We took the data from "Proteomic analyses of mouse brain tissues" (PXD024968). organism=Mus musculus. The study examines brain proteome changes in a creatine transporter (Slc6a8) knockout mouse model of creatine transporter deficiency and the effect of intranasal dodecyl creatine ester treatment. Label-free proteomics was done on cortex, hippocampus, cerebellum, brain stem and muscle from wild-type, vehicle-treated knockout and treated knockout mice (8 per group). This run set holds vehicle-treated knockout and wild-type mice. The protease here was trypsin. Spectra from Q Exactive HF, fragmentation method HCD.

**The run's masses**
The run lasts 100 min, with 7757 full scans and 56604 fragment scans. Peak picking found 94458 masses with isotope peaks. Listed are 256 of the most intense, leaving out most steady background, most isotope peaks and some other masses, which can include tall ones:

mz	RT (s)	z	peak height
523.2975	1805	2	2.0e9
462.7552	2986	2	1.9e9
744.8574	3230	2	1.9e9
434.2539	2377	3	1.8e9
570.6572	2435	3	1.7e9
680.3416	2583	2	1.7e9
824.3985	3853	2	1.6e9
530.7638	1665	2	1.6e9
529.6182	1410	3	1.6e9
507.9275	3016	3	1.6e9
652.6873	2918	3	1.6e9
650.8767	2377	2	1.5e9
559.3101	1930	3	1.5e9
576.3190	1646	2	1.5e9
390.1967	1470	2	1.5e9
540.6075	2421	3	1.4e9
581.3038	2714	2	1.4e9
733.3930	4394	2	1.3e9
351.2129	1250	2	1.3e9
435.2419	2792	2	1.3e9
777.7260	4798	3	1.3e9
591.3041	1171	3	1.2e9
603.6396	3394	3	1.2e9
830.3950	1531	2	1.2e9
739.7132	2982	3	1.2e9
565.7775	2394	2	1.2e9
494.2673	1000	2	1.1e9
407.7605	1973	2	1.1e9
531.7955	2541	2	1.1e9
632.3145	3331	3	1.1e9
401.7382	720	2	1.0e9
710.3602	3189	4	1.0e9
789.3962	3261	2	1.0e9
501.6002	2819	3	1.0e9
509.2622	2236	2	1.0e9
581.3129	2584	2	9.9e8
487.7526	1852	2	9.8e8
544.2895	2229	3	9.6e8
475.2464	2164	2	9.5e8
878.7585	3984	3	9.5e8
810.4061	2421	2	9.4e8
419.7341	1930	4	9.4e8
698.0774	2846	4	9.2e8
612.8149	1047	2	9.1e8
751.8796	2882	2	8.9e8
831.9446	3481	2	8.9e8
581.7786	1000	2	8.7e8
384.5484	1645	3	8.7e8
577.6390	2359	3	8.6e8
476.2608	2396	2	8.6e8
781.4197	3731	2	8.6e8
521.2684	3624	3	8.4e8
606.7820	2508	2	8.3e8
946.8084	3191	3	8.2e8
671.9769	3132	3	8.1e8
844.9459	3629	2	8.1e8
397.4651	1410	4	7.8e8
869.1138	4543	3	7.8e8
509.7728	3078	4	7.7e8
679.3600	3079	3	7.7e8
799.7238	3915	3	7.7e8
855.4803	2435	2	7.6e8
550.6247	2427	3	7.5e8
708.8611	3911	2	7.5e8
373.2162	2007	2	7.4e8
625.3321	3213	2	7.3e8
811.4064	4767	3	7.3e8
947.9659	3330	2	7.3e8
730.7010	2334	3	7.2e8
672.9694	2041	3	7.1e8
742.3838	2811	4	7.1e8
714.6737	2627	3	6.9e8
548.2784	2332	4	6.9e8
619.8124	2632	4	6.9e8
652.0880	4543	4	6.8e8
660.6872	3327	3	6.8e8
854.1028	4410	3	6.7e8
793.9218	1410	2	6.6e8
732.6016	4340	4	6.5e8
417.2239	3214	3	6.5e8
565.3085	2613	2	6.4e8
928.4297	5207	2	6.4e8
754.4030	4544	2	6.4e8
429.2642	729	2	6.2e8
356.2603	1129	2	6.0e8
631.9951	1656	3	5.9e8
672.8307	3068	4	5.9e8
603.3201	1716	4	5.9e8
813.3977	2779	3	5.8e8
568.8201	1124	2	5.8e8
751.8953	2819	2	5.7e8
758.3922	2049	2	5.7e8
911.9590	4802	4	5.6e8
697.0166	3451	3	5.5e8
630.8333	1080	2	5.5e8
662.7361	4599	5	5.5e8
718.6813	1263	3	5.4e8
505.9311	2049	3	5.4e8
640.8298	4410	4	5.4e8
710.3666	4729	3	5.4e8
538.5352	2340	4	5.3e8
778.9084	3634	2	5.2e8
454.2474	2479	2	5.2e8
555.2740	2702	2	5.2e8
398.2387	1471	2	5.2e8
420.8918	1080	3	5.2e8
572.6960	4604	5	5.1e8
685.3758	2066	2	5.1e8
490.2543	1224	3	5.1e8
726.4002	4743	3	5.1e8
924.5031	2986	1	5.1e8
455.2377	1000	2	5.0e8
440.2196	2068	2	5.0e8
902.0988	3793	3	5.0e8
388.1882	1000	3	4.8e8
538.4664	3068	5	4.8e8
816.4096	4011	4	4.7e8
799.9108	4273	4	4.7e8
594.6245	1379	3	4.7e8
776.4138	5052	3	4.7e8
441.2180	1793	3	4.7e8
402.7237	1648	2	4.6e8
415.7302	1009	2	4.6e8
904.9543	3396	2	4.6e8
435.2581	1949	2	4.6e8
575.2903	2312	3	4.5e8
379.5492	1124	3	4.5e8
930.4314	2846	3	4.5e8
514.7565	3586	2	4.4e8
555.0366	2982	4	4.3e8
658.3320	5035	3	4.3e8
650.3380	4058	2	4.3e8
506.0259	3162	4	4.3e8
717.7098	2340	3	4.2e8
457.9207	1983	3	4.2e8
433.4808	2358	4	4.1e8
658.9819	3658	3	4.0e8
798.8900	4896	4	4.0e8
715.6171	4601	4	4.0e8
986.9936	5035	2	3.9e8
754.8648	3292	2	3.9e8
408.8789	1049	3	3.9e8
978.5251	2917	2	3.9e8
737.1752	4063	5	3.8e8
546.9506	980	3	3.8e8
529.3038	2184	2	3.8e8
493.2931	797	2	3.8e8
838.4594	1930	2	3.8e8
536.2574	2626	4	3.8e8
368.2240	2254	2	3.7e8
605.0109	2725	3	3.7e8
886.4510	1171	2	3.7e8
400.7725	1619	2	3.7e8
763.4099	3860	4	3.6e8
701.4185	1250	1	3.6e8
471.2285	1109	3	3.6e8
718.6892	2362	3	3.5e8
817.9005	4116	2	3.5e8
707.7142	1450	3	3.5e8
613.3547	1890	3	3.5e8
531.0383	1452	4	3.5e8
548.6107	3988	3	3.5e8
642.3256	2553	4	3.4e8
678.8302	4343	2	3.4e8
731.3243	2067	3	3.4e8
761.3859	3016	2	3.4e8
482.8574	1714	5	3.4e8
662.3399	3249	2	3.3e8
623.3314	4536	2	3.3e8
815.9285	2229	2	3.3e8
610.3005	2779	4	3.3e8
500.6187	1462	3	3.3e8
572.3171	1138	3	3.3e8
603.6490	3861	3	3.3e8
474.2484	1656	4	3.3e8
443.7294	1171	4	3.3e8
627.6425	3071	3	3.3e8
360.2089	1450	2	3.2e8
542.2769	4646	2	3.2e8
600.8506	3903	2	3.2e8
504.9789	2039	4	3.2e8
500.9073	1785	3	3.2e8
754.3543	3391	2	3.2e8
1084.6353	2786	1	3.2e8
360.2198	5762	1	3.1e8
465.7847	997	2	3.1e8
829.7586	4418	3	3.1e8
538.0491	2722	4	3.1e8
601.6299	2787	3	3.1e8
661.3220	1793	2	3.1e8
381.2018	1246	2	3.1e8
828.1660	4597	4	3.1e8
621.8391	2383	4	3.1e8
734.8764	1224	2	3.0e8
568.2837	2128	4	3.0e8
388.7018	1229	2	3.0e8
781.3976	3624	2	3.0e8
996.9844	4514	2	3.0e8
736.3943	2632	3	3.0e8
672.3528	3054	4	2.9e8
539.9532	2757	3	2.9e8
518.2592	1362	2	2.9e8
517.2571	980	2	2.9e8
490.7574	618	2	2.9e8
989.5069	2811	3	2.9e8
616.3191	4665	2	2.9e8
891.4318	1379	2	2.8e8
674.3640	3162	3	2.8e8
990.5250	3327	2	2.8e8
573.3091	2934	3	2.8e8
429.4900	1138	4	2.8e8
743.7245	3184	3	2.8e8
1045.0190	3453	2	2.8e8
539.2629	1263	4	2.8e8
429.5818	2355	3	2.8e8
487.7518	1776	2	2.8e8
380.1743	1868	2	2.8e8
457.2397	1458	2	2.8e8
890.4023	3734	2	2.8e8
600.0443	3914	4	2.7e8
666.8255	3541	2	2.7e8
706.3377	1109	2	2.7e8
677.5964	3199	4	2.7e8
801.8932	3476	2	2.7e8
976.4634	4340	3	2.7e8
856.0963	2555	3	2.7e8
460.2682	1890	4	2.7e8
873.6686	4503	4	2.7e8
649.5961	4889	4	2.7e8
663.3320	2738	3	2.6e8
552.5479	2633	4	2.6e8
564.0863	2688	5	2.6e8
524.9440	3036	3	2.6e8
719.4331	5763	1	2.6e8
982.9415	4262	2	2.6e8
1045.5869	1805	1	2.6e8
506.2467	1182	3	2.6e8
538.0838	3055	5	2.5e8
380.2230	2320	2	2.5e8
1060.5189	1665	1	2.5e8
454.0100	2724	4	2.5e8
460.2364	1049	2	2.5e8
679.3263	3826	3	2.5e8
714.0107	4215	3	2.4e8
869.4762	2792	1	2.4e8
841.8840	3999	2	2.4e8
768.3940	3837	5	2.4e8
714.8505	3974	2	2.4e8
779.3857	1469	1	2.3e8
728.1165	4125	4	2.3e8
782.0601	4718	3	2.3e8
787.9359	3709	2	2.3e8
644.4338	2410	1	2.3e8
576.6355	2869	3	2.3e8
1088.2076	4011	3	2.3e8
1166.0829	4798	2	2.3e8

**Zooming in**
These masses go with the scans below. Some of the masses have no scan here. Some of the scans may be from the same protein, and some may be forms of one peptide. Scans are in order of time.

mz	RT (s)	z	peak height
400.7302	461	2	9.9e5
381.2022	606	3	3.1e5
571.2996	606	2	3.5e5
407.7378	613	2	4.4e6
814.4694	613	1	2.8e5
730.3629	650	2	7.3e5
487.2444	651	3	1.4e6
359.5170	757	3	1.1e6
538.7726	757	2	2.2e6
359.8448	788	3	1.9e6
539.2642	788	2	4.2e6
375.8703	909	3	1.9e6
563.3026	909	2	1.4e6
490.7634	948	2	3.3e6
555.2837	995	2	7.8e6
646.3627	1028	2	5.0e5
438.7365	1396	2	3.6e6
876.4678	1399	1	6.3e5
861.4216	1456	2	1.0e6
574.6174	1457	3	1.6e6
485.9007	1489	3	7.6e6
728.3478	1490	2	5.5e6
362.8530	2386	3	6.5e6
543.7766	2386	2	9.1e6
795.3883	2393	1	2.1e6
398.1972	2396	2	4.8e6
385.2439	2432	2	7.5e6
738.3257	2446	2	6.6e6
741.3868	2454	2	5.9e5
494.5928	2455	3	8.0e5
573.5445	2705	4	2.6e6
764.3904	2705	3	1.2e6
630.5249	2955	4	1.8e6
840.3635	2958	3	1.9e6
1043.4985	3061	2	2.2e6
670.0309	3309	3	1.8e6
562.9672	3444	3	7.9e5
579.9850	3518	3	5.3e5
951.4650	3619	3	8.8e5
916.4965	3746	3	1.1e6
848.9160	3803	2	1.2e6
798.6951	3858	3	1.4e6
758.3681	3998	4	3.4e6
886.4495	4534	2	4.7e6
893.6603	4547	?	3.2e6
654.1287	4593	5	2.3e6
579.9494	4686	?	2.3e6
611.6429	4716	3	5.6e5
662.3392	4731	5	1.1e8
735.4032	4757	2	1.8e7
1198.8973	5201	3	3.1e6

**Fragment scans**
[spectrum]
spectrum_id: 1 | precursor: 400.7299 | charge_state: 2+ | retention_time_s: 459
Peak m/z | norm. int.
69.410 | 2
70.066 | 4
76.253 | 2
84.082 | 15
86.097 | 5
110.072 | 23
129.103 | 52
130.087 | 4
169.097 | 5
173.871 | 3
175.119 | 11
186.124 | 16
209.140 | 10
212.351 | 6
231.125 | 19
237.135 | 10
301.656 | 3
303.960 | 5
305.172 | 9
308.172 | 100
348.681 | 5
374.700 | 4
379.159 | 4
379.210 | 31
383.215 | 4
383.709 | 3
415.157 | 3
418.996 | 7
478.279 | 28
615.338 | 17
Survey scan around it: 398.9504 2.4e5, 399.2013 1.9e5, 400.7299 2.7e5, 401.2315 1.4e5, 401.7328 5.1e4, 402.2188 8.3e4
Ions assigned:
imm. K-NH3	84.082
imm. H	110.072
b2-NH3	169.097
y1	175.119
b2	186.124
internal-HV-CO	209.140
internal-HV	237.135
b3-H2O	305.172
y5²⁺	308.172
y3	379.210
y4	478.279
y5	615.338
Candidate peptides:
- GKHVGFR (95%)
Protein: Nebulin (Neb, A0A571BF58)

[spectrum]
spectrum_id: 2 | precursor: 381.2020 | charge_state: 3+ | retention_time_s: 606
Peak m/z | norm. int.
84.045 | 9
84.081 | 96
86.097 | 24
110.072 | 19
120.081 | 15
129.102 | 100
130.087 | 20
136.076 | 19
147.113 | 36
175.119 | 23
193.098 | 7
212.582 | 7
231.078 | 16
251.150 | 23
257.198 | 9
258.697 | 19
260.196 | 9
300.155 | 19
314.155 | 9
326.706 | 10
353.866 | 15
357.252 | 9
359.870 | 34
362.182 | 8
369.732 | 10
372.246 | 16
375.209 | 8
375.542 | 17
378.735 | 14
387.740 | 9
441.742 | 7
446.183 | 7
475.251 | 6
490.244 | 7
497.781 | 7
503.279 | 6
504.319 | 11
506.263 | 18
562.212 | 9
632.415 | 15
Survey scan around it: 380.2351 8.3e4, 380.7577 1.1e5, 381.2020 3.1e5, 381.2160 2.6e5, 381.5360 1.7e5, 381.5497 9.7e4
Ions assigned:
imm. E-H2O	84.045
imm. K-NH3	84.081
imm. L/I	86.097
y1-H2O	129.102
y1-NH3	130.087
imm. Y	136.076
y1	147.113
y2-H2O	257.198
y4²⁺	258.697
p-CH4SO³⁺	359.870
y6-H2O²⁺	378.735
y6²⁺	387.740
y8²⁺	497.781
b5-CH4SO	562.212
Candidate peptides:
- M[Oxidation]GYEELKKK (98%)
Protein: Nebulin (Neb, A0A571BF58)

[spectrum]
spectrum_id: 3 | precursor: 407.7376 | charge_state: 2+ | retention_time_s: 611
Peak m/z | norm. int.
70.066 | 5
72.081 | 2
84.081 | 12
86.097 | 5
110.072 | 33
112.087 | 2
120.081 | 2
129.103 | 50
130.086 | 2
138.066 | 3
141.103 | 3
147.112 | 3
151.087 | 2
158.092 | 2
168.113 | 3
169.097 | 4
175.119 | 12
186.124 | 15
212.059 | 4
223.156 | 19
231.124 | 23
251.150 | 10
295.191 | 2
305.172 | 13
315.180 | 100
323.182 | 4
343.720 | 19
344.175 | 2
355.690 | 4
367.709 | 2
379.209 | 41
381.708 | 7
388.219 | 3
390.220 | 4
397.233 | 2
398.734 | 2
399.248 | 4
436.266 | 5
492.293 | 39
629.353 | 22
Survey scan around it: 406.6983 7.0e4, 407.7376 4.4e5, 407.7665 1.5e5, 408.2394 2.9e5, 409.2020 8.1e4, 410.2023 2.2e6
Ions assigned:
imm. K-NH3	84.081
imm. L/I	86.097
imm. H	110.072
imm. R-NH3	112.087
imm. F	120.081
y1-NH3	158.092
b2-H2O	168.113
b2-NH3	169.097
y1	175.119
b2	186.124
internal-HI-CO	223.156
internal-HI	251.150
a3	295.191
b3-H2O	305.172
y5²⁺	315.180
b3	323.182
y3	379.209
p-H2O²⁺	398.734
b4	436.266
y4	492.293
y5	629.353
Candidate peptides:
- GKHIGFR (98%)
Protein: Nebulin (Neb, A0A571BF58)

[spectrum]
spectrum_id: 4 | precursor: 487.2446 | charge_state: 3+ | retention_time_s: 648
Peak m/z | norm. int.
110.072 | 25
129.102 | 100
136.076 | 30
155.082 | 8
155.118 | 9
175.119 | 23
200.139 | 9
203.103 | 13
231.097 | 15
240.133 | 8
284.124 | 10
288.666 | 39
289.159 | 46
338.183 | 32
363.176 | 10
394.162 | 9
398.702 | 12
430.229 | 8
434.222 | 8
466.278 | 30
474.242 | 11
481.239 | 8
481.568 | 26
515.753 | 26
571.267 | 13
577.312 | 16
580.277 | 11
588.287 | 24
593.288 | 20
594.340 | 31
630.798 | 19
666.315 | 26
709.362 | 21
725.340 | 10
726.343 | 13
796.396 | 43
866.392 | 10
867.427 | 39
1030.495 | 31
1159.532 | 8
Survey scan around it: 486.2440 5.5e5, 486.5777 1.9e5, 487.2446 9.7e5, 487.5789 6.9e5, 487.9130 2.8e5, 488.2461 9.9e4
Ions assigned:
imm. Y	136.076
y1	175.119
b2	200.139
internal-TE-CO	203.103
internal-TE	231.097
y4-NH3²⁺	289.159
y2	338.183
internal-TEY	394.162
y6²⁺	398.702
b4	430.229
y7²⁺	434.222
y3	466.278
p-H2O³⁺	481.239
p-NH3³⁺	481.568
y8²⁺	515.753
y9-H2O²⁺	571.267
y4-NH3	577.312
y9²⁺	580.277
b5	593.288
y4	594.340
y10²⁺	630.798
y11²⁺	666.315
y5	709.362
y6	796.396
b8	866.392
y7	867.427
y8	1030.495
y9	1159.532
Candidate peptides:
- KATEYASDQKYR (99%)
Protein: Nebulin (Neb, A0A571BF58)

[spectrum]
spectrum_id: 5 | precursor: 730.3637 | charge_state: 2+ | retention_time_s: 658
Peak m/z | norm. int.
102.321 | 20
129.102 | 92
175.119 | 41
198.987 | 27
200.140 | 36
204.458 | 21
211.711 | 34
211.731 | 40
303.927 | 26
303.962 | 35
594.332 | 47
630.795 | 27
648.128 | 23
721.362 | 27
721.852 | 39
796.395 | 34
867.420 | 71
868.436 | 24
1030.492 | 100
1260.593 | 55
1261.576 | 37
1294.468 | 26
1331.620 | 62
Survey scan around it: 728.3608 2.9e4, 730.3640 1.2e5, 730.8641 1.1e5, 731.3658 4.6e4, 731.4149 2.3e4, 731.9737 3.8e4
The same neutral mass as scan 4, in a different charge state and at about the same time. Shared peaks include that scan's b2, y1, y4, y6, y7, y8 and y10²⁺.
Ions assigned:
y1	175.119
b2	200.140
y4	594.332
y10²⁺	630.795
p-H2O²⁺	721.362
p-NH3²⁺	721.852
y6	796.395
y7	867.420
y8	1030.492
y10	1260.593
y11	1331.620
Candidate peptides:
- KATEYASDQKYR (99%)
Protein: Nebulin (Neb, A0A571BF58)

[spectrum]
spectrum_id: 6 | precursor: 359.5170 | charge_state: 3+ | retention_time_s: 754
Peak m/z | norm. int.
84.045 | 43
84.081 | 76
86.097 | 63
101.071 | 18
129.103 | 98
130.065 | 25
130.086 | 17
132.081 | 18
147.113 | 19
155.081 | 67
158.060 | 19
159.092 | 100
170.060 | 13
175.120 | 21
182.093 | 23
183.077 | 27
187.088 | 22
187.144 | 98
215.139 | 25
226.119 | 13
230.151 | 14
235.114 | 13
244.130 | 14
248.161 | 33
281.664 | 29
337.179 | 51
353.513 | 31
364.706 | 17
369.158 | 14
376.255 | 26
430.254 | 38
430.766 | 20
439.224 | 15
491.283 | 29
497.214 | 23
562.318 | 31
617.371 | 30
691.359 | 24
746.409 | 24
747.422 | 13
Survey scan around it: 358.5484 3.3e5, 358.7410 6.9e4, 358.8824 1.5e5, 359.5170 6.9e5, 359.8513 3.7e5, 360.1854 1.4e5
Ions assigned:
imm. E-H2O	84.045
imm. K-NH3	84.081
a1	101.071
y1-H2O	129.103
y1-NH3	130.086
y1	147.113
imm. W	159.092
b2-H2O	182.093
b2-NH3	183.077
y2-H2O	230.151
internal-DK	244.130
y2	248.161
y5²⁺	281.664
y6-H2O²⁺	337.179
p-H2O³⁺	353.513
b3-NH3	369.158
y3	376.255
y7²⁺	439.224
y4	491.283
b4-H2O	497.214
y5	562.318
y6	691.359
Candidate peptides:
- QAWEADKTK (99%)
Protein: Nebulin (Neb, A0A571BF58)

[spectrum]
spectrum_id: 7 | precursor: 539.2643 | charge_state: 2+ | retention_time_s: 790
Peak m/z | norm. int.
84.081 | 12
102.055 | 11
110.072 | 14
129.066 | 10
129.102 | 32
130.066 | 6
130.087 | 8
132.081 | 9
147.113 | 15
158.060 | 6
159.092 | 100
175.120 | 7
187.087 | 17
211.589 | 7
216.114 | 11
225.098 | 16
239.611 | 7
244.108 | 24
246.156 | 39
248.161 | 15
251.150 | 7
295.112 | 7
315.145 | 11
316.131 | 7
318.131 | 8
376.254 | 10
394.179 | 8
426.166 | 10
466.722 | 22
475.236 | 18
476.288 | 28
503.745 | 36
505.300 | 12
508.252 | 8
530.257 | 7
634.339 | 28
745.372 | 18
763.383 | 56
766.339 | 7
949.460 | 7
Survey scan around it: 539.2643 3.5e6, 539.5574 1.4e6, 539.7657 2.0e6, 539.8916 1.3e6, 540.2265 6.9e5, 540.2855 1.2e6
Ions assigned:
imm. K-NH3	84.081
imm. E	102.055
b2	129.066
y1-H2O	129.102
y1-NH3	130.087
y1	147.113
imm. W	159.092
internal-GW-CO	216.114
internal-GW	244.108
y2	248.161
b3	315.145
internal-WE	316.131
y3	376.254
y7-NH3²⁺	466.722
y7²⁺	475.236
y8²⁺	503.745
y4	505.300
p-H2O²⁺	530.257
y5	634.339
y6-H2O	745.372
y6	763.383
y7	949.460
Candidate peptides:
- AGWEEEKTK (99%)
Protein: Nebulin (Neb, A0A571BF58)

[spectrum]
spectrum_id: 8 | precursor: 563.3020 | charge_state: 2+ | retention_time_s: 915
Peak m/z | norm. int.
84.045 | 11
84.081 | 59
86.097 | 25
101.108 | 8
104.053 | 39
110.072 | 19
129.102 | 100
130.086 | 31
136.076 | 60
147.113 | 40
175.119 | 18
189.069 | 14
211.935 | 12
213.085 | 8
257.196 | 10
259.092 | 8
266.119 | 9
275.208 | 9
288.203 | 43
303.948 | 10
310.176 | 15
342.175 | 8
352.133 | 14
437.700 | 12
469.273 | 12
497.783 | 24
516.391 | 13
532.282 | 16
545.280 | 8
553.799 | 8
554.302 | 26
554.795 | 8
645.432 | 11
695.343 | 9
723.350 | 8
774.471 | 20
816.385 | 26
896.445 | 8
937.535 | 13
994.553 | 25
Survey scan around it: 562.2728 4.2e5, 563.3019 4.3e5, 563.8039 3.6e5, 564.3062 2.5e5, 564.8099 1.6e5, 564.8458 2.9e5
Ions assigned:
imm. E-H2O	84.045
imm. K-NH3	84.081
imm. L/I	86.097
imm. K	101.108
imm. M	104.053
y1-H2O	129.102
y1-NH3	130.086
imm. Y	136.076
y1	147.113
b2	189.069
y2-H2O	257.196
internal-EE	259.092
y2	275.208
b3	352.133
y7²⁺	469.273
y8²⁺	497.783
y4	516.391
p-H2O²⁺	554.302
p-NH3²⁺	554.795
y5	645.432
y6	774.471
y7	937.535
y8	994.553
Candidate peptides:
- MGYEELKKK (99%)
Protein: Nebulin (Neb, A0A571BF58)

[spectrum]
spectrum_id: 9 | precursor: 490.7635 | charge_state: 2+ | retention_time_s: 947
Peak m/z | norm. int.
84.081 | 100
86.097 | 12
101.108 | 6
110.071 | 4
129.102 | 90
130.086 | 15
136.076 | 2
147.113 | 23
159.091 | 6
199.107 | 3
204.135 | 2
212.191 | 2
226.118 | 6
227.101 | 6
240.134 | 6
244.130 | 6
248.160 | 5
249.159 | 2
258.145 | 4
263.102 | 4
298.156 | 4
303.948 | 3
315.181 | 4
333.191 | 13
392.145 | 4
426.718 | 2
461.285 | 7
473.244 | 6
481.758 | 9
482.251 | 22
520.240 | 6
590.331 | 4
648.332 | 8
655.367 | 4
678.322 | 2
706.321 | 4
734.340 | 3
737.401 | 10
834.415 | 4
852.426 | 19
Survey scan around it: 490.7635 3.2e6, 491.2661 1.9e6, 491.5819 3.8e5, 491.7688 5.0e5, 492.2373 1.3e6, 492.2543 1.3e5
Ions assigned:
imm. K-NH3	84.081
a1	101.108
y1-H2O	129.102
y1-NH3	130.086
y1	147.113
imm. W	159.091
b2-H2O	226.118
b2-NH3	227.101
b2	244.130
y2-H2O	315.181
y2	333.191
internal-DFE	392.145
y6²⁺	426.718
y3	461.285
p-H2O²⁺	481.758
p-NH3²⁺	482.251
b4	520.240
y4	590.331
b5	648.332
y5	737.401
b6	834.415
y6	852.426
Candidate peptides:
- KDFEKWK (99%)
Protein: Nebulin (Neb, A0A571BF58)

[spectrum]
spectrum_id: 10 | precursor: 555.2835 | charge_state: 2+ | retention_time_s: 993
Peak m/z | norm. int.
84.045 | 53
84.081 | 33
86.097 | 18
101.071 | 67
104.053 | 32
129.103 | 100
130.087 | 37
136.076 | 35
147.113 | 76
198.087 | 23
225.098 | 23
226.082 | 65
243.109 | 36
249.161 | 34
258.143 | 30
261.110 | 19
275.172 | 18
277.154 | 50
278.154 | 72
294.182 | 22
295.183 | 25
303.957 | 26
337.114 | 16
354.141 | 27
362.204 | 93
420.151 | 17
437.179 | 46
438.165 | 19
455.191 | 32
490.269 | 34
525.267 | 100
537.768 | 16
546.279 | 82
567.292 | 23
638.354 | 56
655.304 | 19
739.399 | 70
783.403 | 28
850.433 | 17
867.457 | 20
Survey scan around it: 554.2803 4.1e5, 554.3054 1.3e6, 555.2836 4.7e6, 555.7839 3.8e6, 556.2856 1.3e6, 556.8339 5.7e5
Ions assigned:
imm. Q-NH3	84.045
imm. K-NH3	84.081
imm. L/I	86.097
a1	101.071
y1-H2O	129.103
y1-NH3	130.087
imm. Y	136.076
y1	147.113
b2-H2O	225.098
b2-NH3	226.082
b2	243.109
internal-LY-CO	249.161
y2-NH3	258.143
y2	275.172
internal-LY	277.154
b3-NH3	354.141
y3	362.204
b4-NH3	455.191
y4	525.267
p-H2O²⁺	546.279
b5-H2O	567.292
y5	638.354
y6	739.399
y7-NH3	850.433
y7	867.457
Candidate peptides:
- QNQTLYSQK (99%)
Protein: Nebulin (Neb, A0A571BF58)

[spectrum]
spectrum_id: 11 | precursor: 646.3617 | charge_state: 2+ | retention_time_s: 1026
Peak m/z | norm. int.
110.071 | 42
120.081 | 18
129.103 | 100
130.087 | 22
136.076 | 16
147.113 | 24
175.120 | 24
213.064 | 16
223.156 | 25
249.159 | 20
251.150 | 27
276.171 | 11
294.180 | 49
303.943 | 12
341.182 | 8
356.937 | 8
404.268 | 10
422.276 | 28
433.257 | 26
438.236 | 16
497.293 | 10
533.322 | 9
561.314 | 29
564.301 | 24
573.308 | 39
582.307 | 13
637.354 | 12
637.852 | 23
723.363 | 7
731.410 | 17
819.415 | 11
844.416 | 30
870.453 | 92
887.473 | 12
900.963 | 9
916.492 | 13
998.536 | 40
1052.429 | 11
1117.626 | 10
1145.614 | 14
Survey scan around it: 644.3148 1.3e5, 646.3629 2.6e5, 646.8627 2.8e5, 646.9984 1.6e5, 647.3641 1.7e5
Ions assigned:
imm. F	120.081
y1-H2O	129.103
y1-NH3	130.087
imm. Y	136.076
y1	147.113
a2	249.159
y2-H2O	276.171
y2	294.180
internal-PDK	341.182
y3-H2O	404.268
y3	422.276
b3	433.257
internal-PPDK	438.236
a4	533.322
b4	561.314
b9-H2O²⁺	564.301
b9²⁺	573.308
p-H2O²⁺	637.354
p-NH3²⁺	637.852
y6	731.410
b7	870.453
b8	998.536
b9	1145.614
Candidate peptides:
- IYRQPPDKFK (99%)
Protein: Nebulin (Neb, A0A571BF58)

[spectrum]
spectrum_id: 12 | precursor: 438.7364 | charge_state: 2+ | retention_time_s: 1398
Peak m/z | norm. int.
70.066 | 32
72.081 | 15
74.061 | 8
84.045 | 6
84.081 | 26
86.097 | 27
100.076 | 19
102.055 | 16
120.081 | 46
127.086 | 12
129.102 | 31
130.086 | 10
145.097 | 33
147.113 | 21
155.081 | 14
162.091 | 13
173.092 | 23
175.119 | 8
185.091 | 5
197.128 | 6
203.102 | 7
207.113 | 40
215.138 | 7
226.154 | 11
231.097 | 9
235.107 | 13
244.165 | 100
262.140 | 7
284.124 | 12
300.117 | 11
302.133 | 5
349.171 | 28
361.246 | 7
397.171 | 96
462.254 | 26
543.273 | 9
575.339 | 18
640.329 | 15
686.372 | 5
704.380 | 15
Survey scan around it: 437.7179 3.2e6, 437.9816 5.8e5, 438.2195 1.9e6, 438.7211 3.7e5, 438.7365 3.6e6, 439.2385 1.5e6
Ions assigned:
imm. T	74.061
imm. E-H2O	84.045
imm. K-NH3	84.081
imm. L/I	86.097
imm. E	102.055
y1-H2O	129.102
y1-NH3	130.086
a2	145.097
y1	147.113
b2-H2O	155.081
b2	173.092
y2	262.140
b3-H2O	284.124
b3	302.133
y3	349.171
y4	462.254
y5	575.339
y6-H2O	686.372
y6	704.380
Candidate peptides:
- ATEILSDK (99%)
Protein: Nebulin (Neb, A0A571BF58)

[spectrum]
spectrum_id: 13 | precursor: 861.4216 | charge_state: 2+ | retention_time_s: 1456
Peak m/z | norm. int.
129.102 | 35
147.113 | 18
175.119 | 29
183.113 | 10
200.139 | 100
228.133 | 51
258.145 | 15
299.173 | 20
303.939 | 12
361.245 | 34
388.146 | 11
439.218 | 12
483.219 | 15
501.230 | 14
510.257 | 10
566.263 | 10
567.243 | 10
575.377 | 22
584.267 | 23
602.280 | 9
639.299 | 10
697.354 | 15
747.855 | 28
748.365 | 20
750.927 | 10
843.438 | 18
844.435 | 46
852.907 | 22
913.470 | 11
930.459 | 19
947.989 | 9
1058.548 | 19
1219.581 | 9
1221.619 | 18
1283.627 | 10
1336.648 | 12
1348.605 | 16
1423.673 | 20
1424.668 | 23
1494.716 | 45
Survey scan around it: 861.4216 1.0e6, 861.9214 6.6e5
Ions assigned:
y1-H2O	129.102
y1	147.113
a2	200.139
b2	228.133
y2-H2O	258.145
b3	299.173
y3	439.218
b5-H2O	483.219
b5	501.230
y4	510.257
y5	639.299
y12²⁺	747.855
p-NH3²⁺	852.907
y7	930.459
y8	1058.548
y9	1221.619
b11	1283.627
y10	1336.648
y11	1423.673
y11+i	1424.668
y12	1494.716
Candidate peptides:
- NIASDYKYKEAYEK (99%)
Protein: Nebulin (Neb, A0A571BF58)

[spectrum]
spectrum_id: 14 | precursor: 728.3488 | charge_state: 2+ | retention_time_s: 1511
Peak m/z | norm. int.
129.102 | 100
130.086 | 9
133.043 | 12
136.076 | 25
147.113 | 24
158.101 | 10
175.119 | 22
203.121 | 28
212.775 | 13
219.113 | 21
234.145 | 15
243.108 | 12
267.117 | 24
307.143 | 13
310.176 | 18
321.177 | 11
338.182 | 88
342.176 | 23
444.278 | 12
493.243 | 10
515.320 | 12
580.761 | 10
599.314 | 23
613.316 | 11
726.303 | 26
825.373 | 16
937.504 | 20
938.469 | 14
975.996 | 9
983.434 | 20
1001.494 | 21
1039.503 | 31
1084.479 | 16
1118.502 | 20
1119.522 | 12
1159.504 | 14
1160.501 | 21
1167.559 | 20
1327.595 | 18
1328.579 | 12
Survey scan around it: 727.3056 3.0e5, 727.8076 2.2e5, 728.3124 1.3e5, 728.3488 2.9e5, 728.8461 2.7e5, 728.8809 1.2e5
Ions assigned:
imm. C(cam)	133.043
imm. Y	136.076
y1	175.119
y2	338.182
b9-H2O²⁺	493.243
b5-H2O	613.316
y6	726.303
y7	825.373
y8	938.469
y9	1039.503
b10	1118.502
y10	1167.559
y11	1327.595
Candidate peptides:
- KC[Carbamidomethyl]QTLVSDADYR (99%)
Protein: Nebulin (Neb, A0A571BF58)

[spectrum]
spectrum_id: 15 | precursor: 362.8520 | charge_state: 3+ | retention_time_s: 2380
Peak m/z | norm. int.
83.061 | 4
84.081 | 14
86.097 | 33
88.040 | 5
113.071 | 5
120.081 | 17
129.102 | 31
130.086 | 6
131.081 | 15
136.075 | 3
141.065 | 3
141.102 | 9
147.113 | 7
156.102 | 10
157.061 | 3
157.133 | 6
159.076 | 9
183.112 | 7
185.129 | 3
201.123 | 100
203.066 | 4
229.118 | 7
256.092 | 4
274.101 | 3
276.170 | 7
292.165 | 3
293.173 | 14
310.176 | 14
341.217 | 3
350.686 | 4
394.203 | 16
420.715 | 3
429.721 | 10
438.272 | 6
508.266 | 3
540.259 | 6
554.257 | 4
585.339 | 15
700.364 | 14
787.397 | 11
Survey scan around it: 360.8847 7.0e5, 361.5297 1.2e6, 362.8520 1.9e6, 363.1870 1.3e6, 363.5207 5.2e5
Ions assigned:
imm. K-NH3	84.081
imm. L/I	86.097
a1	88.040
imm. F	120.081
y1-H2O	129.102
y1-NH3	130.086
internal-AS-CO	131.081
imm. Y	136.075
internal-AS-H2O	141.065
y1	147.113
internal-IA-CO	157.133
internal-AS	159.076
internal-IA	185.129
a2	201.123
internal-SD	203.066
b2	229.118
internal-ASD-H2O	256.092
internal-ASD	274.101
internal-FK	276.170
y2-H2O	292.165
y4²⁺	293.173
y2	310.176
y5²⁺	350.686
y6²⁺	394.203
y7-H2O²⁺	420.715
y7²⁺	429.721
y3	438.272
internal-DFKY	554.257
y4	585.339
y5	700.364
y6	787.397
Candidate peptides:
- DIASDFKYK (99%)
Protein: Nebulin (Neb, A0A571BF58)

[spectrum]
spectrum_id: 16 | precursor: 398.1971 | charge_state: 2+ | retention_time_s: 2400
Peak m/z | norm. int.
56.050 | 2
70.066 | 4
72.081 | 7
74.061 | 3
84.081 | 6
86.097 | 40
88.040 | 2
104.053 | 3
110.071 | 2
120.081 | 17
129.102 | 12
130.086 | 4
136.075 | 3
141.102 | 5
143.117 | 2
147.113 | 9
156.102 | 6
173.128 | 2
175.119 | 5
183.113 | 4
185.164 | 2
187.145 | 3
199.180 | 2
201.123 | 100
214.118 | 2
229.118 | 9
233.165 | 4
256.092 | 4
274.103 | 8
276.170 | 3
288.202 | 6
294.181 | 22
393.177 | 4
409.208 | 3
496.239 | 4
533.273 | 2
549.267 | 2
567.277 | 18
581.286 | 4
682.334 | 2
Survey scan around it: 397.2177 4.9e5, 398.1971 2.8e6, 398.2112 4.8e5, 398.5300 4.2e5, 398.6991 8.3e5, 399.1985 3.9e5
Against scan 15, the neutral mass is about 291.15 Da lighter. Recurring here: that scan's b2 and y1. Shifted by that mass: that scan's y4 to 294.181 (y2 here), y5 to 409.208 (y3 here), y6 to 496.239 (y4 here).
Ions assigned:
imm. K-NH3	84.081
imm. L/I	86.097
a1	88.040
imm. F	120.081
y1-H2O	129.102
y1-NH3	130.086
y1	147.113
a2	201.123
b2	229.118
internal-ASD-H2O	256.092
internal-ASD	274.103
y2-H2O	276.170
y2	294.181
y3	409.208
y4	496.239
y5-H2O	549.267
y5	567.277
Candidate peptides:
- DIASDFK (99%)
Protein: Nebulin (Neb, A0A571BF58)

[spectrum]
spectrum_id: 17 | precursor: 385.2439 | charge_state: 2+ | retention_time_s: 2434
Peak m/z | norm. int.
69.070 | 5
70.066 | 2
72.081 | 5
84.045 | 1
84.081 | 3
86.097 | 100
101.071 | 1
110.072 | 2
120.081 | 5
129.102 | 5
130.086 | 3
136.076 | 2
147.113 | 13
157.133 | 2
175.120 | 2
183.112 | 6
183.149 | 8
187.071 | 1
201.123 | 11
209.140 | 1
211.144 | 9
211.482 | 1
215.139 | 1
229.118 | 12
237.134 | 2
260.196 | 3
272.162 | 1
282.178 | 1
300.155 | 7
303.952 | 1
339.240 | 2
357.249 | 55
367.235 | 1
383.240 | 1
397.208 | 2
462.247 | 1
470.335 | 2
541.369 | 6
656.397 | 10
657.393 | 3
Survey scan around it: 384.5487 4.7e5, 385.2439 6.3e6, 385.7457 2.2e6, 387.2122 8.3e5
Ions assigned:
imm. P	70.066
imm. K-NH3	84.081
imm. L/I	86.097
y1-H2O	129.102
y1-NH3	130.086
y1	147.113
internal-IP-CO	183.149
internal-DA	187.071
a2	201.123
internal-IP	211.144
b2	229.118
y2	260.196
a3	272.162
internal-AIP	282.178
b3	300.155
y3-H2O	339.240
y3	357.249
internal-DAIP	397.208
y4	470.335
y5	541.369
y6	656.397
Candidate peptides:
- IDAIPIK (50%)
- LDAIPIK (50%)
Mass alone cannot separate the I and L versions.
Protein: Nebulin (Neb, A0A571BF58)

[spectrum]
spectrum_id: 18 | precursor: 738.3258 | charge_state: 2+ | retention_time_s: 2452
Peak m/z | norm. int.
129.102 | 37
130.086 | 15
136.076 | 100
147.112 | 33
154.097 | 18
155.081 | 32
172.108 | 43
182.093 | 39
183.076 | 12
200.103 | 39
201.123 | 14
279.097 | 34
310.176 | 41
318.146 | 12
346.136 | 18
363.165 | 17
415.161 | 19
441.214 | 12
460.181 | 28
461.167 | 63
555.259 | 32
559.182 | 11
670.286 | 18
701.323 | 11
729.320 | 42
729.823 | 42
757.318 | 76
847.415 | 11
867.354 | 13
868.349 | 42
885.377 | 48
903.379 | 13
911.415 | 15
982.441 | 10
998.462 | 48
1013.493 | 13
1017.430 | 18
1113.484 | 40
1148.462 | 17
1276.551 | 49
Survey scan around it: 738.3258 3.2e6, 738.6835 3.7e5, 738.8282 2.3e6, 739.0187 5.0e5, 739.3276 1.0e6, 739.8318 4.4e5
Ions assigned:
y1-H2O	129.102
y1-NH3	130.086
imm. Y	136.076
y1	147.112
a2	172.108
b2-H2O	182.093
b2-NH3	183.076
b2	200.103
internal-YD	279.097
y2	310.176
b3-NH3	346.136
b3	363.165
y3	441.214
b4-H2O	460.181
b4-NH3	461.167
y4	555.259
y5	670.286
b6-H2O	701.323
p-H2O²⁺	729.320
p-H2O²⁺+i	729.823
y6	757.318
y7-NH3	868.349
y7	885.377
b8-H2O	903.379
y8	998.462
b9-H2O	1017.430
y9	1113.484
b10-H2O	1148.462
y10	1276.551
Candidate peptides:
- QAYDLQSDNMYK (99%)
Protein: Nebulin (Neb, A0A571BF58)

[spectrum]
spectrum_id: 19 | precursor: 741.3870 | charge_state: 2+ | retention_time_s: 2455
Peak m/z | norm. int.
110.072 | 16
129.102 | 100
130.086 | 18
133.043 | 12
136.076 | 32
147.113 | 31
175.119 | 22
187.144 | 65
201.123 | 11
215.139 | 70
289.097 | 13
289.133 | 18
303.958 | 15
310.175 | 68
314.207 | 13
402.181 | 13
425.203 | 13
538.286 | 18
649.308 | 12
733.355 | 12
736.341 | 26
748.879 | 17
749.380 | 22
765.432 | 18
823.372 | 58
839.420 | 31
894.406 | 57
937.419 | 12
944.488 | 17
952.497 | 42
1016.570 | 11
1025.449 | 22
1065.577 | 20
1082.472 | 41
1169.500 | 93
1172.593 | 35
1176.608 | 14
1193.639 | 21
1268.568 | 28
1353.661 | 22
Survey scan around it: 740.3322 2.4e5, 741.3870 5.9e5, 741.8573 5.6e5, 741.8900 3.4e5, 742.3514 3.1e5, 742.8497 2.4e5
Ions assigned:
y1-H2O	129.102
y1-NH3	130.086
imm. C(cam)	133.043
imm. Y	136.076
y1	147.113
b2	289.133
y2	310.175
internal-C[Carbamidomethyl]QI	402.181
y3	425.203
y4	538.286
y7	839.420
b8	944.488
y8	952.497
y9	1065.577
b10	1172.593
y10-NH3	1176.608
y10	1193.639
y11	1353.661
Candidate peptides:
- KC[Carbamidomethyl]QILVSDIDYK (99%)
Protein: Nebulin (Neb, A0A571BF58)

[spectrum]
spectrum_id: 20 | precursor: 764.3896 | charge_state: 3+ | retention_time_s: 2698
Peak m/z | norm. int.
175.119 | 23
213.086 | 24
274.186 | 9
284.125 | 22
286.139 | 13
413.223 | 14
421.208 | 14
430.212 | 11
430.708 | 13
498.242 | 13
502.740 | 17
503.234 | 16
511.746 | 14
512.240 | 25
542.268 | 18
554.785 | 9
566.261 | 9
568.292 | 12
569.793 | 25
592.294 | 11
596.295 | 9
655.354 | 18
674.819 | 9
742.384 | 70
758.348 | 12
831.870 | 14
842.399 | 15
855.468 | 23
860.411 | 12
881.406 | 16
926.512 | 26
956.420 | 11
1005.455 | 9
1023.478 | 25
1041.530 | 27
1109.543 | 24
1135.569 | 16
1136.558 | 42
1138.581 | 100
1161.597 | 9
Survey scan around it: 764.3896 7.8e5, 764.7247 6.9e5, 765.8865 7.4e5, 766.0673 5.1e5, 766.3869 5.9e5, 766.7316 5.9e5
Ions assigned:
y1	175.119
internal-PD	213.086
internal-PDA	284.125
y3	413.223
b7-H2O²⁺	430.212
b7-NH3²⁺	430.708
b8-H2O²⁺	511.746
b8-NH3²⁺	512.240
y4	542.268
b9-H2O²⁺	568.292
y10²⁺	569.793
b5-NH3	596.295
y5	655.354
b11-NH3²⁺	674.819
y6	742.384
y7	855.468
b7-NH3	860.411
y8	926.512
b8-NH3	1023.478
y9	1041.530
b9-H2O	1135.569
b9-NH3	1136.558
y10	1138.581
Candidate peptides:
- QPLHHYTYLPDALSLEHTR (99%)
Protein: Nebulin (Neb, A0A571BF58)

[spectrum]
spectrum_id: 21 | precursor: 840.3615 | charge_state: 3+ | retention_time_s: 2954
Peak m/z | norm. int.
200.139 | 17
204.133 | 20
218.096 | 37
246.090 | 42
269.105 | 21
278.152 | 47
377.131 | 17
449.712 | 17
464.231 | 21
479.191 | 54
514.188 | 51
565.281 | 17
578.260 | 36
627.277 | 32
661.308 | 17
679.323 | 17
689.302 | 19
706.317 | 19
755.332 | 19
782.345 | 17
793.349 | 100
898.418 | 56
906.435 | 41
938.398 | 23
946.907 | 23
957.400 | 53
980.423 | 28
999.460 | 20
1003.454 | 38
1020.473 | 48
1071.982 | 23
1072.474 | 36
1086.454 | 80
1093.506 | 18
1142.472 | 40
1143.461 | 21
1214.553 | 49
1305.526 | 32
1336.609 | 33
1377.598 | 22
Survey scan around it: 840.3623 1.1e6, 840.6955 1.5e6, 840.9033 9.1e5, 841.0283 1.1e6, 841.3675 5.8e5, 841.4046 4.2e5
Ions assigned:
a2	218.096
b2	246.090
internal-MH	269.105
y2	278.152
b3	377.131
y3	464.231
b4	514.188
y4	565.281
b5	627.277
y5-H2O	661.308
y5	679.323
y10²⁺	689.302
b6	755.332
y15-NH3²⁺	938.398
y15²⁺	946.907
b8	957.400
y16²⁺	1003.454
y17²⁺	1071.982
y17²⁺+i	1072.474
y8	1086.454
b10	1142.472
y9	1214.553
b11	1305.526
y10	1377.598
Candidate peptides:
- NMMHIQSDNAYKEDYNTWMK (99%)
Protein: Nebulin (Neb, A0A571BF58)

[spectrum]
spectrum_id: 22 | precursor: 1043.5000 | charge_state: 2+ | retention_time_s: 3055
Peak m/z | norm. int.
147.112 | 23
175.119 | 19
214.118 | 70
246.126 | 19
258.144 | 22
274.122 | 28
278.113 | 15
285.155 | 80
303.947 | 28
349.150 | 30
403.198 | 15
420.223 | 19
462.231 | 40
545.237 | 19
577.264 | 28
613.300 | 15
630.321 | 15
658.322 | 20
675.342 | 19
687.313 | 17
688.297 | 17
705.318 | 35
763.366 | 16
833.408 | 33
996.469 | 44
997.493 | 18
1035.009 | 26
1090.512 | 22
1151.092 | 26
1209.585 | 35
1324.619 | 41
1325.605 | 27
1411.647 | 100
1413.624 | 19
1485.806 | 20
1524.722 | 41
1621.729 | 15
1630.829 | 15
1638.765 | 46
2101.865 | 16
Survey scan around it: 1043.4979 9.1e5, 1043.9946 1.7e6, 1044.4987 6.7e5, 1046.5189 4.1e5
Ions assigned:
y1	147.112
b2	214.118
y2-H2O	258.144
internal-YN	278.113
b3	285.155
internal-NAY	349.150
internal-YKQ	420.223
y3	462.231
b5-NH3	545.237
y4	577.264
b6-NH3	658.322
b6	675.342
y5-H2O	687.313
y5-NH3	688.297
y5	705.318
y6	833.408
y7	996.469
b10	1090.512
y9	1209.585
y10	1324.619
y11	1411.647
y12	1524.722
y13-NH3	1621.729
y13	1638.765
Candidate peptides:
- VNAYNLSDNVYKQDWEK (99%)
Protein: Nebulin (Neb, A0A571BF58)

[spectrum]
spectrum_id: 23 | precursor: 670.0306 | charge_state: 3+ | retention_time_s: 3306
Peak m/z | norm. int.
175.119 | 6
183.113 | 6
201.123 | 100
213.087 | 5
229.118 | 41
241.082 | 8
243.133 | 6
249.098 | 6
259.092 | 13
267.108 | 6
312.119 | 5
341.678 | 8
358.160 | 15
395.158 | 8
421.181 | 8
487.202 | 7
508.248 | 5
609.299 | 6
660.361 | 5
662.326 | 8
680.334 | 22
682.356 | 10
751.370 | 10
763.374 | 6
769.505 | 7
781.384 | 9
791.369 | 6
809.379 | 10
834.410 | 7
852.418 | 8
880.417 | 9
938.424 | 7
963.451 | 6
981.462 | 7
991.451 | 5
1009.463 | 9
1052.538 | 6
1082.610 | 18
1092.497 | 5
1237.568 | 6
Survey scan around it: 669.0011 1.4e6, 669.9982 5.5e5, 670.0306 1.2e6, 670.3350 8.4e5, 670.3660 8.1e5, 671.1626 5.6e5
Ions assigned:
y2-NH3	201.123
b6²⁺	341.678
b6	682.356
y10	1082.610
Candidate peptides:
- DKTTVHIMPDTPEVILAK (60%)
Protein: Nebulin (Neb, A0A571BF58), if the peptide is right

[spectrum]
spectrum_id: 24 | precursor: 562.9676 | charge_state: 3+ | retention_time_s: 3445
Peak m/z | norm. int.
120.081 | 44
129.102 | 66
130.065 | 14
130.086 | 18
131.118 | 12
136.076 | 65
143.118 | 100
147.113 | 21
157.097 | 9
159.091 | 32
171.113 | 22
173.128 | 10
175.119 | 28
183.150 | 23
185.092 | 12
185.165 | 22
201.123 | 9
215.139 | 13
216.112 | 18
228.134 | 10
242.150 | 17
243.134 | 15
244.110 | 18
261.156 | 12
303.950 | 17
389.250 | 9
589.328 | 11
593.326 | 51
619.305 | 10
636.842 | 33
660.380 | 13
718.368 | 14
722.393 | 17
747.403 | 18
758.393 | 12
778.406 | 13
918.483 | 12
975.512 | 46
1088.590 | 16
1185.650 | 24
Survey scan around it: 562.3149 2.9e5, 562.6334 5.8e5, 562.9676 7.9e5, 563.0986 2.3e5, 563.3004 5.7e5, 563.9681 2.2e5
Ions assigned:
y1-H2O	129.102
y1-NH3	130.086
a2	143.118
y1	147.113
internal-SP-CO	157.097
imm. W	159.091
b2	171.113
internal-SL-CO	173.128
internal-SP	185.092
internal-SL	201.123
internal-LE-CO	215.139
internal-GW-CO	216.112
b3	228.134
internal-LE	243.134
internal-GW	244.110
y2	261.156
y3	389.250
y5	589.328
y11²⁺	593.326
y12²⁺	636.842
y6	718.368
y14²⁺	758.393
y8	918.483
y9	975.512
y10	1088.590
y11	1185.650
Candidate peptides:
- GIGWSPLGSLEAEKNK picked at isotope +1 (99%)
Protein: Nebulin (Neb, A0A571BF58)

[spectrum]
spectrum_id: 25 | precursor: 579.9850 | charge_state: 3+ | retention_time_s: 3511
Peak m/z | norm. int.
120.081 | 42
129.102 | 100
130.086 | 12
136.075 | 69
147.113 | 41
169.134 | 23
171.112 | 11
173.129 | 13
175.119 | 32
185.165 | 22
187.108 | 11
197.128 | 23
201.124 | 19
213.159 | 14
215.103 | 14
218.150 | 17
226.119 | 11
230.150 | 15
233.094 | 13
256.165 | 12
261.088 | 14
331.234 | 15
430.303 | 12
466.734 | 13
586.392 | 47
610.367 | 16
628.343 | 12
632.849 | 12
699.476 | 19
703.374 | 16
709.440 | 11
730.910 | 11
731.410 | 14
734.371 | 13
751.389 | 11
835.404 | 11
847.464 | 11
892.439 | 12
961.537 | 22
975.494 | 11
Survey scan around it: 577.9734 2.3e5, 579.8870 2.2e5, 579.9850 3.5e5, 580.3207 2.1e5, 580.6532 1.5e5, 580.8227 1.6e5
Ions assigned:
y1-H2O	129.102
y1-NH3	130.086
imm. Y	136.075
y1	147.113
y2-NH3	201.124
y2	218.150
b2	230.150
internal-GVV	256.165
y3	331.234
y4	430.303
y6	586.392
y7	699.476
b8	892.439
y9	961.537
Candidate peptides:
- TKYTSPVDM[Oxidation]LGVVLAK (99%)
Protein: Nebulin (Neb, A0A571BF58)

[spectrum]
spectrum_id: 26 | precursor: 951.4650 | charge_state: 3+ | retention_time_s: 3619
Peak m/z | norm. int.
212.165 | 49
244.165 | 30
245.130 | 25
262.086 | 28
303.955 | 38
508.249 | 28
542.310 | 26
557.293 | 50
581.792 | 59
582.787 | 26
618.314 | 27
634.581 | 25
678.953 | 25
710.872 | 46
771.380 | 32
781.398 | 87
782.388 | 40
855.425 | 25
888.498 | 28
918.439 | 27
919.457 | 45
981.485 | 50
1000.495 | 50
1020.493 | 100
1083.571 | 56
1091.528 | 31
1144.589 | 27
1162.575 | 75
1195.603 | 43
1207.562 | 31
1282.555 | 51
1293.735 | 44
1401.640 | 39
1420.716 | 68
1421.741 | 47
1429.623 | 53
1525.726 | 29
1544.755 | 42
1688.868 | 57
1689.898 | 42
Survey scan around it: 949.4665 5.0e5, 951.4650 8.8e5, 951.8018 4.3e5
Ions assigned:
y12²⁺	710.872
y8	981.485
y10	1195.603
b11	1282.555
y12	1420.716
b12	1429.623
Candidate peptides:
- AEYEEDRGKGFFPQTITQEYEAIK picked at isotope +3 (60%)
Protein: Nebulin (Neb, A0A571BF58), if the peptide is right

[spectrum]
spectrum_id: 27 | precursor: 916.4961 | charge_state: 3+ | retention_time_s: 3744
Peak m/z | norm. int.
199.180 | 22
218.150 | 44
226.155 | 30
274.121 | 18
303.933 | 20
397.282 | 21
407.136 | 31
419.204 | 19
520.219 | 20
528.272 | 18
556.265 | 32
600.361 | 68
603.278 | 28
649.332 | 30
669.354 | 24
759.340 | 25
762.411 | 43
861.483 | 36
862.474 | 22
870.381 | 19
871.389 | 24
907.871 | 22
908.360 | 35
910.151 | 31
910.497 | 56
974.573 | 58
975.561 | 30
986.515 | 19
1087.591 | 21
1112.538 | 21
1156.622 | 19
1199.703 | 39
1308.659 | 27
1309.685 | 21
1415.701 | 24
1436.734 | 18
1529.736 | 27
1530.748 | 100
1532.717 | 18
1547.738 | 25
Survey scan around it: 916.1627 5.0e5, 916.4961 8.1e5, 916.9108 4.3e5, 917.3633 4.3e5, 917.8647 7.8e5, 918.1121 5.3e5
Ions assigned:
y2	218.150
internal-PK	226.155
b4-NH3	419.204
b5-NH3	556.265
y11²⁺	600.361
y6	649.332
b6-NH3	669.354
y7	762.411
y8	861.483
p-H2O³⁺	910.151
p-NH3³⁺	910.497
y9	974.573
b9-NH3	986.515
y20²⁺	1087.591
y11	1199.703
y24²⁺	1309.685
b13-NH3	1415.701
b14-H2O	1529.736
b14-NH3	1530.748
b14	1547.738
Candidate peptides:
- QLGHHIGFLSVQDDPKLVLSMNVAK picked at isotope +1 (90%)
Protein: Nebulin (Neb, A0A571BF58)

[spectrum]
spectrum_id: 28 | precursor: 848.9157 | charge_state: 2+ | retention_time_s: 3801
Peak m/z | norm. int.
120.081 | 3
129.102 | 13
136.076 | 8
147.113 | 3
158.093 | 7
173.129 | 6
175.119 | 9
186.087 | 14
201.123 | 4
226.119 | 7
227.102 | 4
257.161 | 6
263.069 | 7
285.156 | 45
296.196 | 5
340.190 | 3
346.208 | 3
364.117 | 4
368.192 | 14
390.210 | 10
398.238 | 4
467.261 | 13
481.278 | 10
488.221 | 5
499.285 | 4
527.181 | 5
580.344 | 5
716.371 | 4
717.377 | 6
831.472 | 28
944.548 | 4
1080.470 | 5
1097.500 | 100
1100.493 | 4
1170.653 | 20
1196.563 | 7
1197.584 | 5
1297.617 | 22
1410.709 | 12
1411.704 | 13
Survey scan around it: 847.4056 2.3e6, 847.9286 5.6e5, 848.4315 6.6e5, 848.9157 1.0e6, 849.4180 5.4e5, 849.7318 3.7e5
Ions assigned:
imm. F	120.081
y1-H2O	129.102
imm. Y	136.076
y1	147.113
y2-NH3	201.123
y3	346.208
b4	527.181
y7	831.472
y8	944.548
y10	1170.653
Candidate peptides:
- YTM[Oxidation]DPELPQFIQAK (90%)
Protein: Nebulin (Neb, A0A571BF58)
Further peaks fit a co-eluting peptide: NAVITVPAYFNDSQR, charge 2, m/z 847.93; its peaks: y1 175.119, b2 186.087, b3 285.156, y3 390.210, b4 398.238, b5 499.285, y9 1097.500, y10 1196.563, y11 1297.617, y12 1410.709

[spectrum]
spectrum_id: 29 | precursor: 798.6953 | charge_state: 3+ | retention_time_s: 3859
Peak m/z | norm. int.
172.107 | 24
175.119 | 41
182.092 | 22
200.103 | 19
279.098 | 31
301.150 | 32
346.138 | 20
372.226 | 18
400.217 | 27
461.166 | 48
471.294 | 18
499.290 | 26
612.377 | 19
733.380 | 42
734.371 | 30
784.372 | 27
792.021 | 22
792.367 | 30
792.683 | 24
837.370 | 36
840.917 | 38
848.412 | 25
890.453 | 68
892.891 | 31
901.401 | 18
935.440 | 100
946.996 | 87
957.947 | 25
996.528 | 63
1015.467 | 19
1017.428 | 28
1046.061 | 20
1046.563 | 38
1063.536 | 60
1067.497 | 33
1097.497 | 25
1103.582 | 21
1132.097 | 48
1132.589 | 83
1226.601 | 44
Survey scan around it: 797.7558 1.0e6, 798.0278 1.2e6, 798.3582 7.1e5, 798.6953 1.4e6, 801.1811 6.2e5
Ions assigned:
a2	172.107
y1	175.119
b2-H2O	182.092
b2	200.103
internal-YD	279.098
b3-NH3	346.138
b4-NH3	461.166
y5	733.380
p-H2O³⁺	792.021
y13²⁺	837.370
y6	848.412
y14-NH3²⁺	892.891
y14²⁺	901.401
y7	935.440
y15²⁺	957.947
y16²⁺	1015.467
b9-H2O	1017.428
y8	1063.536
y9	1226.601
Candidate peptides:
- QAYDLQSDNMYKSDLQWMR picked at isotope +2 (99%)
Protein: Nebulin (Neb, A0A571BF58)

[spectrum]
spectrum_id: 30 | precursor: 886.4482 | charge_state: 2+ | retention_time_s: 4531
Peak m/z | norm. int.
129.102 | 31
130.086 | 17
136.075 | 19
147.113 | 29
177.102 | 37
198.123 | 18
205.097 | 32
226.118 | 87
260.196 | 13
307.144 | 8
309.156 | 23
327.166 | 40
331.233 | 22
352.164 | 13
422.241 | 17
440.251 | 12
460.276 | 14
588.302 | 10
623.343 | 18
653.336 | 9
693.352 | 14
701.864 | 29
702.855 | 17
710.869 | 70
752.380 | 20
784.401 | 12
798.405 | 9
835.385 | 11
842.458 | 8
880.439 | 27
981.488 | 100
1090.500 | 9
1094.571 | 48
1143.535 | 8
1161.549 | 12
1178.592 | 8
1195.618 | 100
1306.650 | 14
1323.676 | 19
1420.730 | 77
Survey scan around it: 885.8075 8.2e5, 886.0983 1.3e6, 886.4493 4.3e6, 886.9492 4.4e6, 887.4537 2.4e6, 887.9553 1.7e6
Ions assigned:
y1-H2O	129.102
y1-NH3	130.086
imm. Y	136.075
y1	147.113
a2	177.102
internal-PQ-CO	198.123
b2	205.097
internal-PQ	226.118
y2	260.196
internal-PQT-H2O	309.156
internal-PQT	327.166
y3	331.233
b3	352.164
internal-PQTI	440.251
y4	460.276
y5	623.343
y11-H2O²⁺	653.336
y12-H2O²⁺	701.864
y12²⁺	710.869
y6	752.380
y13²⁺	784.401
y7	880.439
y8	981.488
y9	1094.571
y10-NH3	1178.592
y10	1195.618
y11-NH3	1306.650
y11	1323.676
y12	1420.730
Candidate peptides:
- GFFPQTITQEYEAIK (99%)
Protein: Nebulin (Neb, A0A571BF58)

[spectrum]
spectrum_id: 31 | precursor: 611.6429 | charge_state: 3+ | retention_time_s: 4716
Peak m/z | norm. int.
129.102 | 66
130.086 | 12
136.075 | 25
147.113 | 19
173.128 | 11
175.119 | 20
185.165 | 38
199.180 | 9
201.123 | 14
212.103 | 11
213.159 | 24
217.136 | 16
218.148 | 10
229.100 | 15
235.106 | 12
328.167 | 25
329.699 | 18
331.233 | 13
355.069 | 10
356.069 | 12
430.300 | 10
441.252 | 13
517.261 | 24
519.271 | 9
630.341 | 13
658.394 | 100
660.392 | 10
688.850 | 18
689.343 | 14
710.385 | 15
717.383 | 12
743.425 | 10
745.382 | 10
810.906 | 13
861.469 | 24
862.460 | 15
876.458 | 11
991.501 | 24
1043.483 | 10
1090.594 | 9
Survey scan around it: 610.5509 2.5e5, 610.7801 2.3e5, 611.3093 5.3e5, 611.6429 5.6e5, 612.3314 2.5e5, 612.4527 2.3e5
Ions assigned:
y1-H2O	129.102
y1-NH3	130.086
y1	147.113
y2-NH3	201.123
y2	218.148
internal-PMV	328.167
y6²⁺	329.699
y3	331.233
y4	430.300
internal-PMVL	441.252
y6	658.394
b6	710.385
y8	876.458
y9	991.501
b9	1043.483
Candidate peptides:
- FKFSSLMDSMPMVLAK picked at isotope +1 (99%)
Protein: Nebulin (Neb, A0A571BF58)

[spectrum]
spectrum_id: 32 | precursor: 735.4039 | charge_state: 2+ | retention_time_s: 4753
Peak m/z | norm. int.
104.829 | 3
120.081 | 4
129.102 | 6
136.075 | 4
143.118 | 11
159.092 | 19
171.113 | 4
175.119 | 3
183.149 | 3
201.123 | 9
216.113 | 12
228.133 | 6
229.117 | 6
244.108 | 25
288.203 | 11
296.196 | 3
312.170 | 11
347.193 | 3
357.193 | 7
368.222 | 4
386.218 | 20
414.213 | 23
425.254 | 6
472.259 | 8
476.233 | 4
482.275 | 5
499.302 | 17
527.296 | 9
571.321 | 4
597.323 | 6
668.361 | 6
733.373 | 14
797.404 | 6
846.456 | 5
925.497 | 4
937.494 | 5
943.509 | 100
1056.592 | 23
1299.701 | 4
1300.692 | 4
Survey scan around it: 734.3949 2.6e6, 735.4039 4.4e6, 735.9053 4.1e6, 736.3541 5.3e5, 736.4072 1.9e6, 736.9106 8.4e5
Ions assigned:
y1-H2O	129.102
a2	143.118
imm. W	159.092
b2	171.113
internal-SL	201.123
internal-GW-CO	216.113
b3	228.133
internal-GW	244.108
y3	347.193
internal-IGW	357.193
a4	386.218
b4	414.213
y9²⁺	472.259
y4	476.233
a5	499.302
b5	527.296
internal-PLGSLE	597.323
y7	733.373
y8	846.456
y9-H2O	925.497
y9	943.509
y10	1056.592
y12	1299.701
Candidate peptides:
- GIGWLPLGSLEAEK (99%)
Protein: Nebulin (Neb, A0A571BF58)

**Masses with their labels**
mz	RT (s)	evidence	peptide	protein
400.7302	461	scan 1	GKHVGFR	Neb
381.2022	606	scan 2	M[Oxidation]GYEELKKK	Neb
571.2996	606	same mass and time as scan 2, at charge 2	M[Oxidation]GYEELKKK	Neb
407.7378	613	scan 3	GKHIGFR	Neb
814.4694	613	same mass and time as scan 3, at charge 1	GKHIGFR	Neb
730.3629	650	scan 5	KATEYASDQKYR	Neb
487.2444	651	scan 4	KATEYASDQKYR	Neb
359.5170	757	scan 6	QAWEADKTK	Neb
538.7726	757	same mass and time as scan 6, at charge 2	QAWEADKTK	Neb
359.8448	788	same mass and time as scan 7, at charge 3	AGWEEEKTK	Neb
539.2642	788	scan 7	AGWEEEKTK	Neb
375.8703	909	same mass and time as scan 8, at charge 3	MGYEELKKK	Neb
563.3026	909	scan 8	MGYEELKKK	Neb
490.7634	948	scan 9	KDFEKWK	Neb
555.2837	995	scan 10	QNQTLYSQK	Neb
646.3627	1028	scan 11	IYRQPPDKFK	Neb
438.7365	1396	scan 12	ATEILSDK	Neb
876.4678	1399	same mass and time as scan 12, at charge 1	ATEILSDK	Neb
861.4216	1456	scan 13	NIASDYKYKEAYEK	Neb
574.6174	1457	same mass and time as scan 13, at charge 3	NIASDYKYKEAYEK	Neb
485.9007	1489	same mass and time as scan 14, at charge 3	KC[Carbamidomethyl]QTLVSDADYR	Neb
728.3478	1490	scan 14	KC[Carbamidomethyl]QTLVSDADYR	Neb
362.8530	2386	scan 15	DIASDFKYK	Neb
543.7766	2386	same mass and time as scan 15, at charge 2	DIASDFKYK	Neb
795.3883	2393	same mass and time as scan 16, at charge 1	DIASDFK	Neb
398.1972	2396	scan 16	DIASDFK	Neb
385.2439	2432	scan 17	IDAIPIK (I or L uncertain)	Neb
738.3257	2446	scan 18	QAYDLQSDNMYK	Neb
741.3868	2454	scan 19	KC[Carbamidomethyl]QILVSDIDYK	Neb
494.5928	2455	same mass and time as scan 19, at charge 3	KC[Carbamidomethyl]QILVSDIDYK	Neb
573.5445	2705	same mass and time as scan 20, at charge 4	QPLHHYTYLPDALSLEHTR	Neb
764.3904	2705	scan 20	QPLHHYTYLPDALSLEHTR	Neb
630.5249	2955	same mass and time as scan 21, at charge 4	NMMHIQSDNAYKEDYNTWMK	Neb
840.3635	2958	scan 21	NMMHIQSDNAYKEDYNTWMK	Neb
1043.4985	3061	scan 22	VNAYNLSDNVYKQDWEK	Neb
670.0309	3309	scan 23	DKTTVHIMPDTPEVILAK (uncertain)	Neb, if the peptide is right
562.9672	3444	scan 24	GIGWSPLGSLEAEKNK picked at isotope +1	Neb
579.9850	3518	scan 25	TKYTSPVDM[Oxidation]LGVVLAK	Neb
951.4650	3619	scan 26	AEYEEDRGKGFFPQTITQEYEAIK picked at isotope +3 (uncertain)	Neb, if the peptide is right
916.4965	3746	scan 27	QLGHHIGFLSVQDDPKLVLSMNVAK picked at isotope +1	Neb
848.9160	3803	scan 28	YTM[Oxidation]DPELPQFIQAK	Neb
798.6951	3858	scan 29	QAYDLQSDNMYKSDLQWMR picked at isotope +2	Neb
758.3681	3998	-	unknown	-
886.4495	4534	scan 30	GFFPQTITQEYEAIK	Neb
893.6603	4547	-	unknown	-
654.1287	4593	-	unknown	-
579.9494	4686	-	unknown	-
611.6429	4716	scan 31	FKFSSLMDSMPMVLAK picked at isotope +1	Neb
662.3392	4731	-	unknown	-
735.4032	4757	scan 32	GIGWLPLGSLEAEK	Neb
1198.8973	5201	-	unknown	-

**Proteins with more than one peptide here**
- Scans 1, 2, 3, 4, 5, 6, 7, 8, 9, 10, 11, 12, 13, 14, 15, 16, 17, 18, 19, 20, 21, 22, 24, 25, 27, 28, 29, 30, 31 and 32: 28 peptides of Nebulin (Neb, A0A571BF58). These scans cover residues 464-478, 546-562, 1063-1069, 1177-1196, 1320-1333, 1336-1342, 1402-1420, 1511-1524, 1781-1789, 1824-1830, 1929-1942, 1990-1998, 2189-2200, 2257-2265, 2296-2304, 2310-2334, 2343-2365, 2416-2431, 2512-2520, 2609-2620, 2692-2707, 2883-2901, 2919-2936 and 3095-3106 of its 7523 residues. Scans 23 and 26 may belong here too.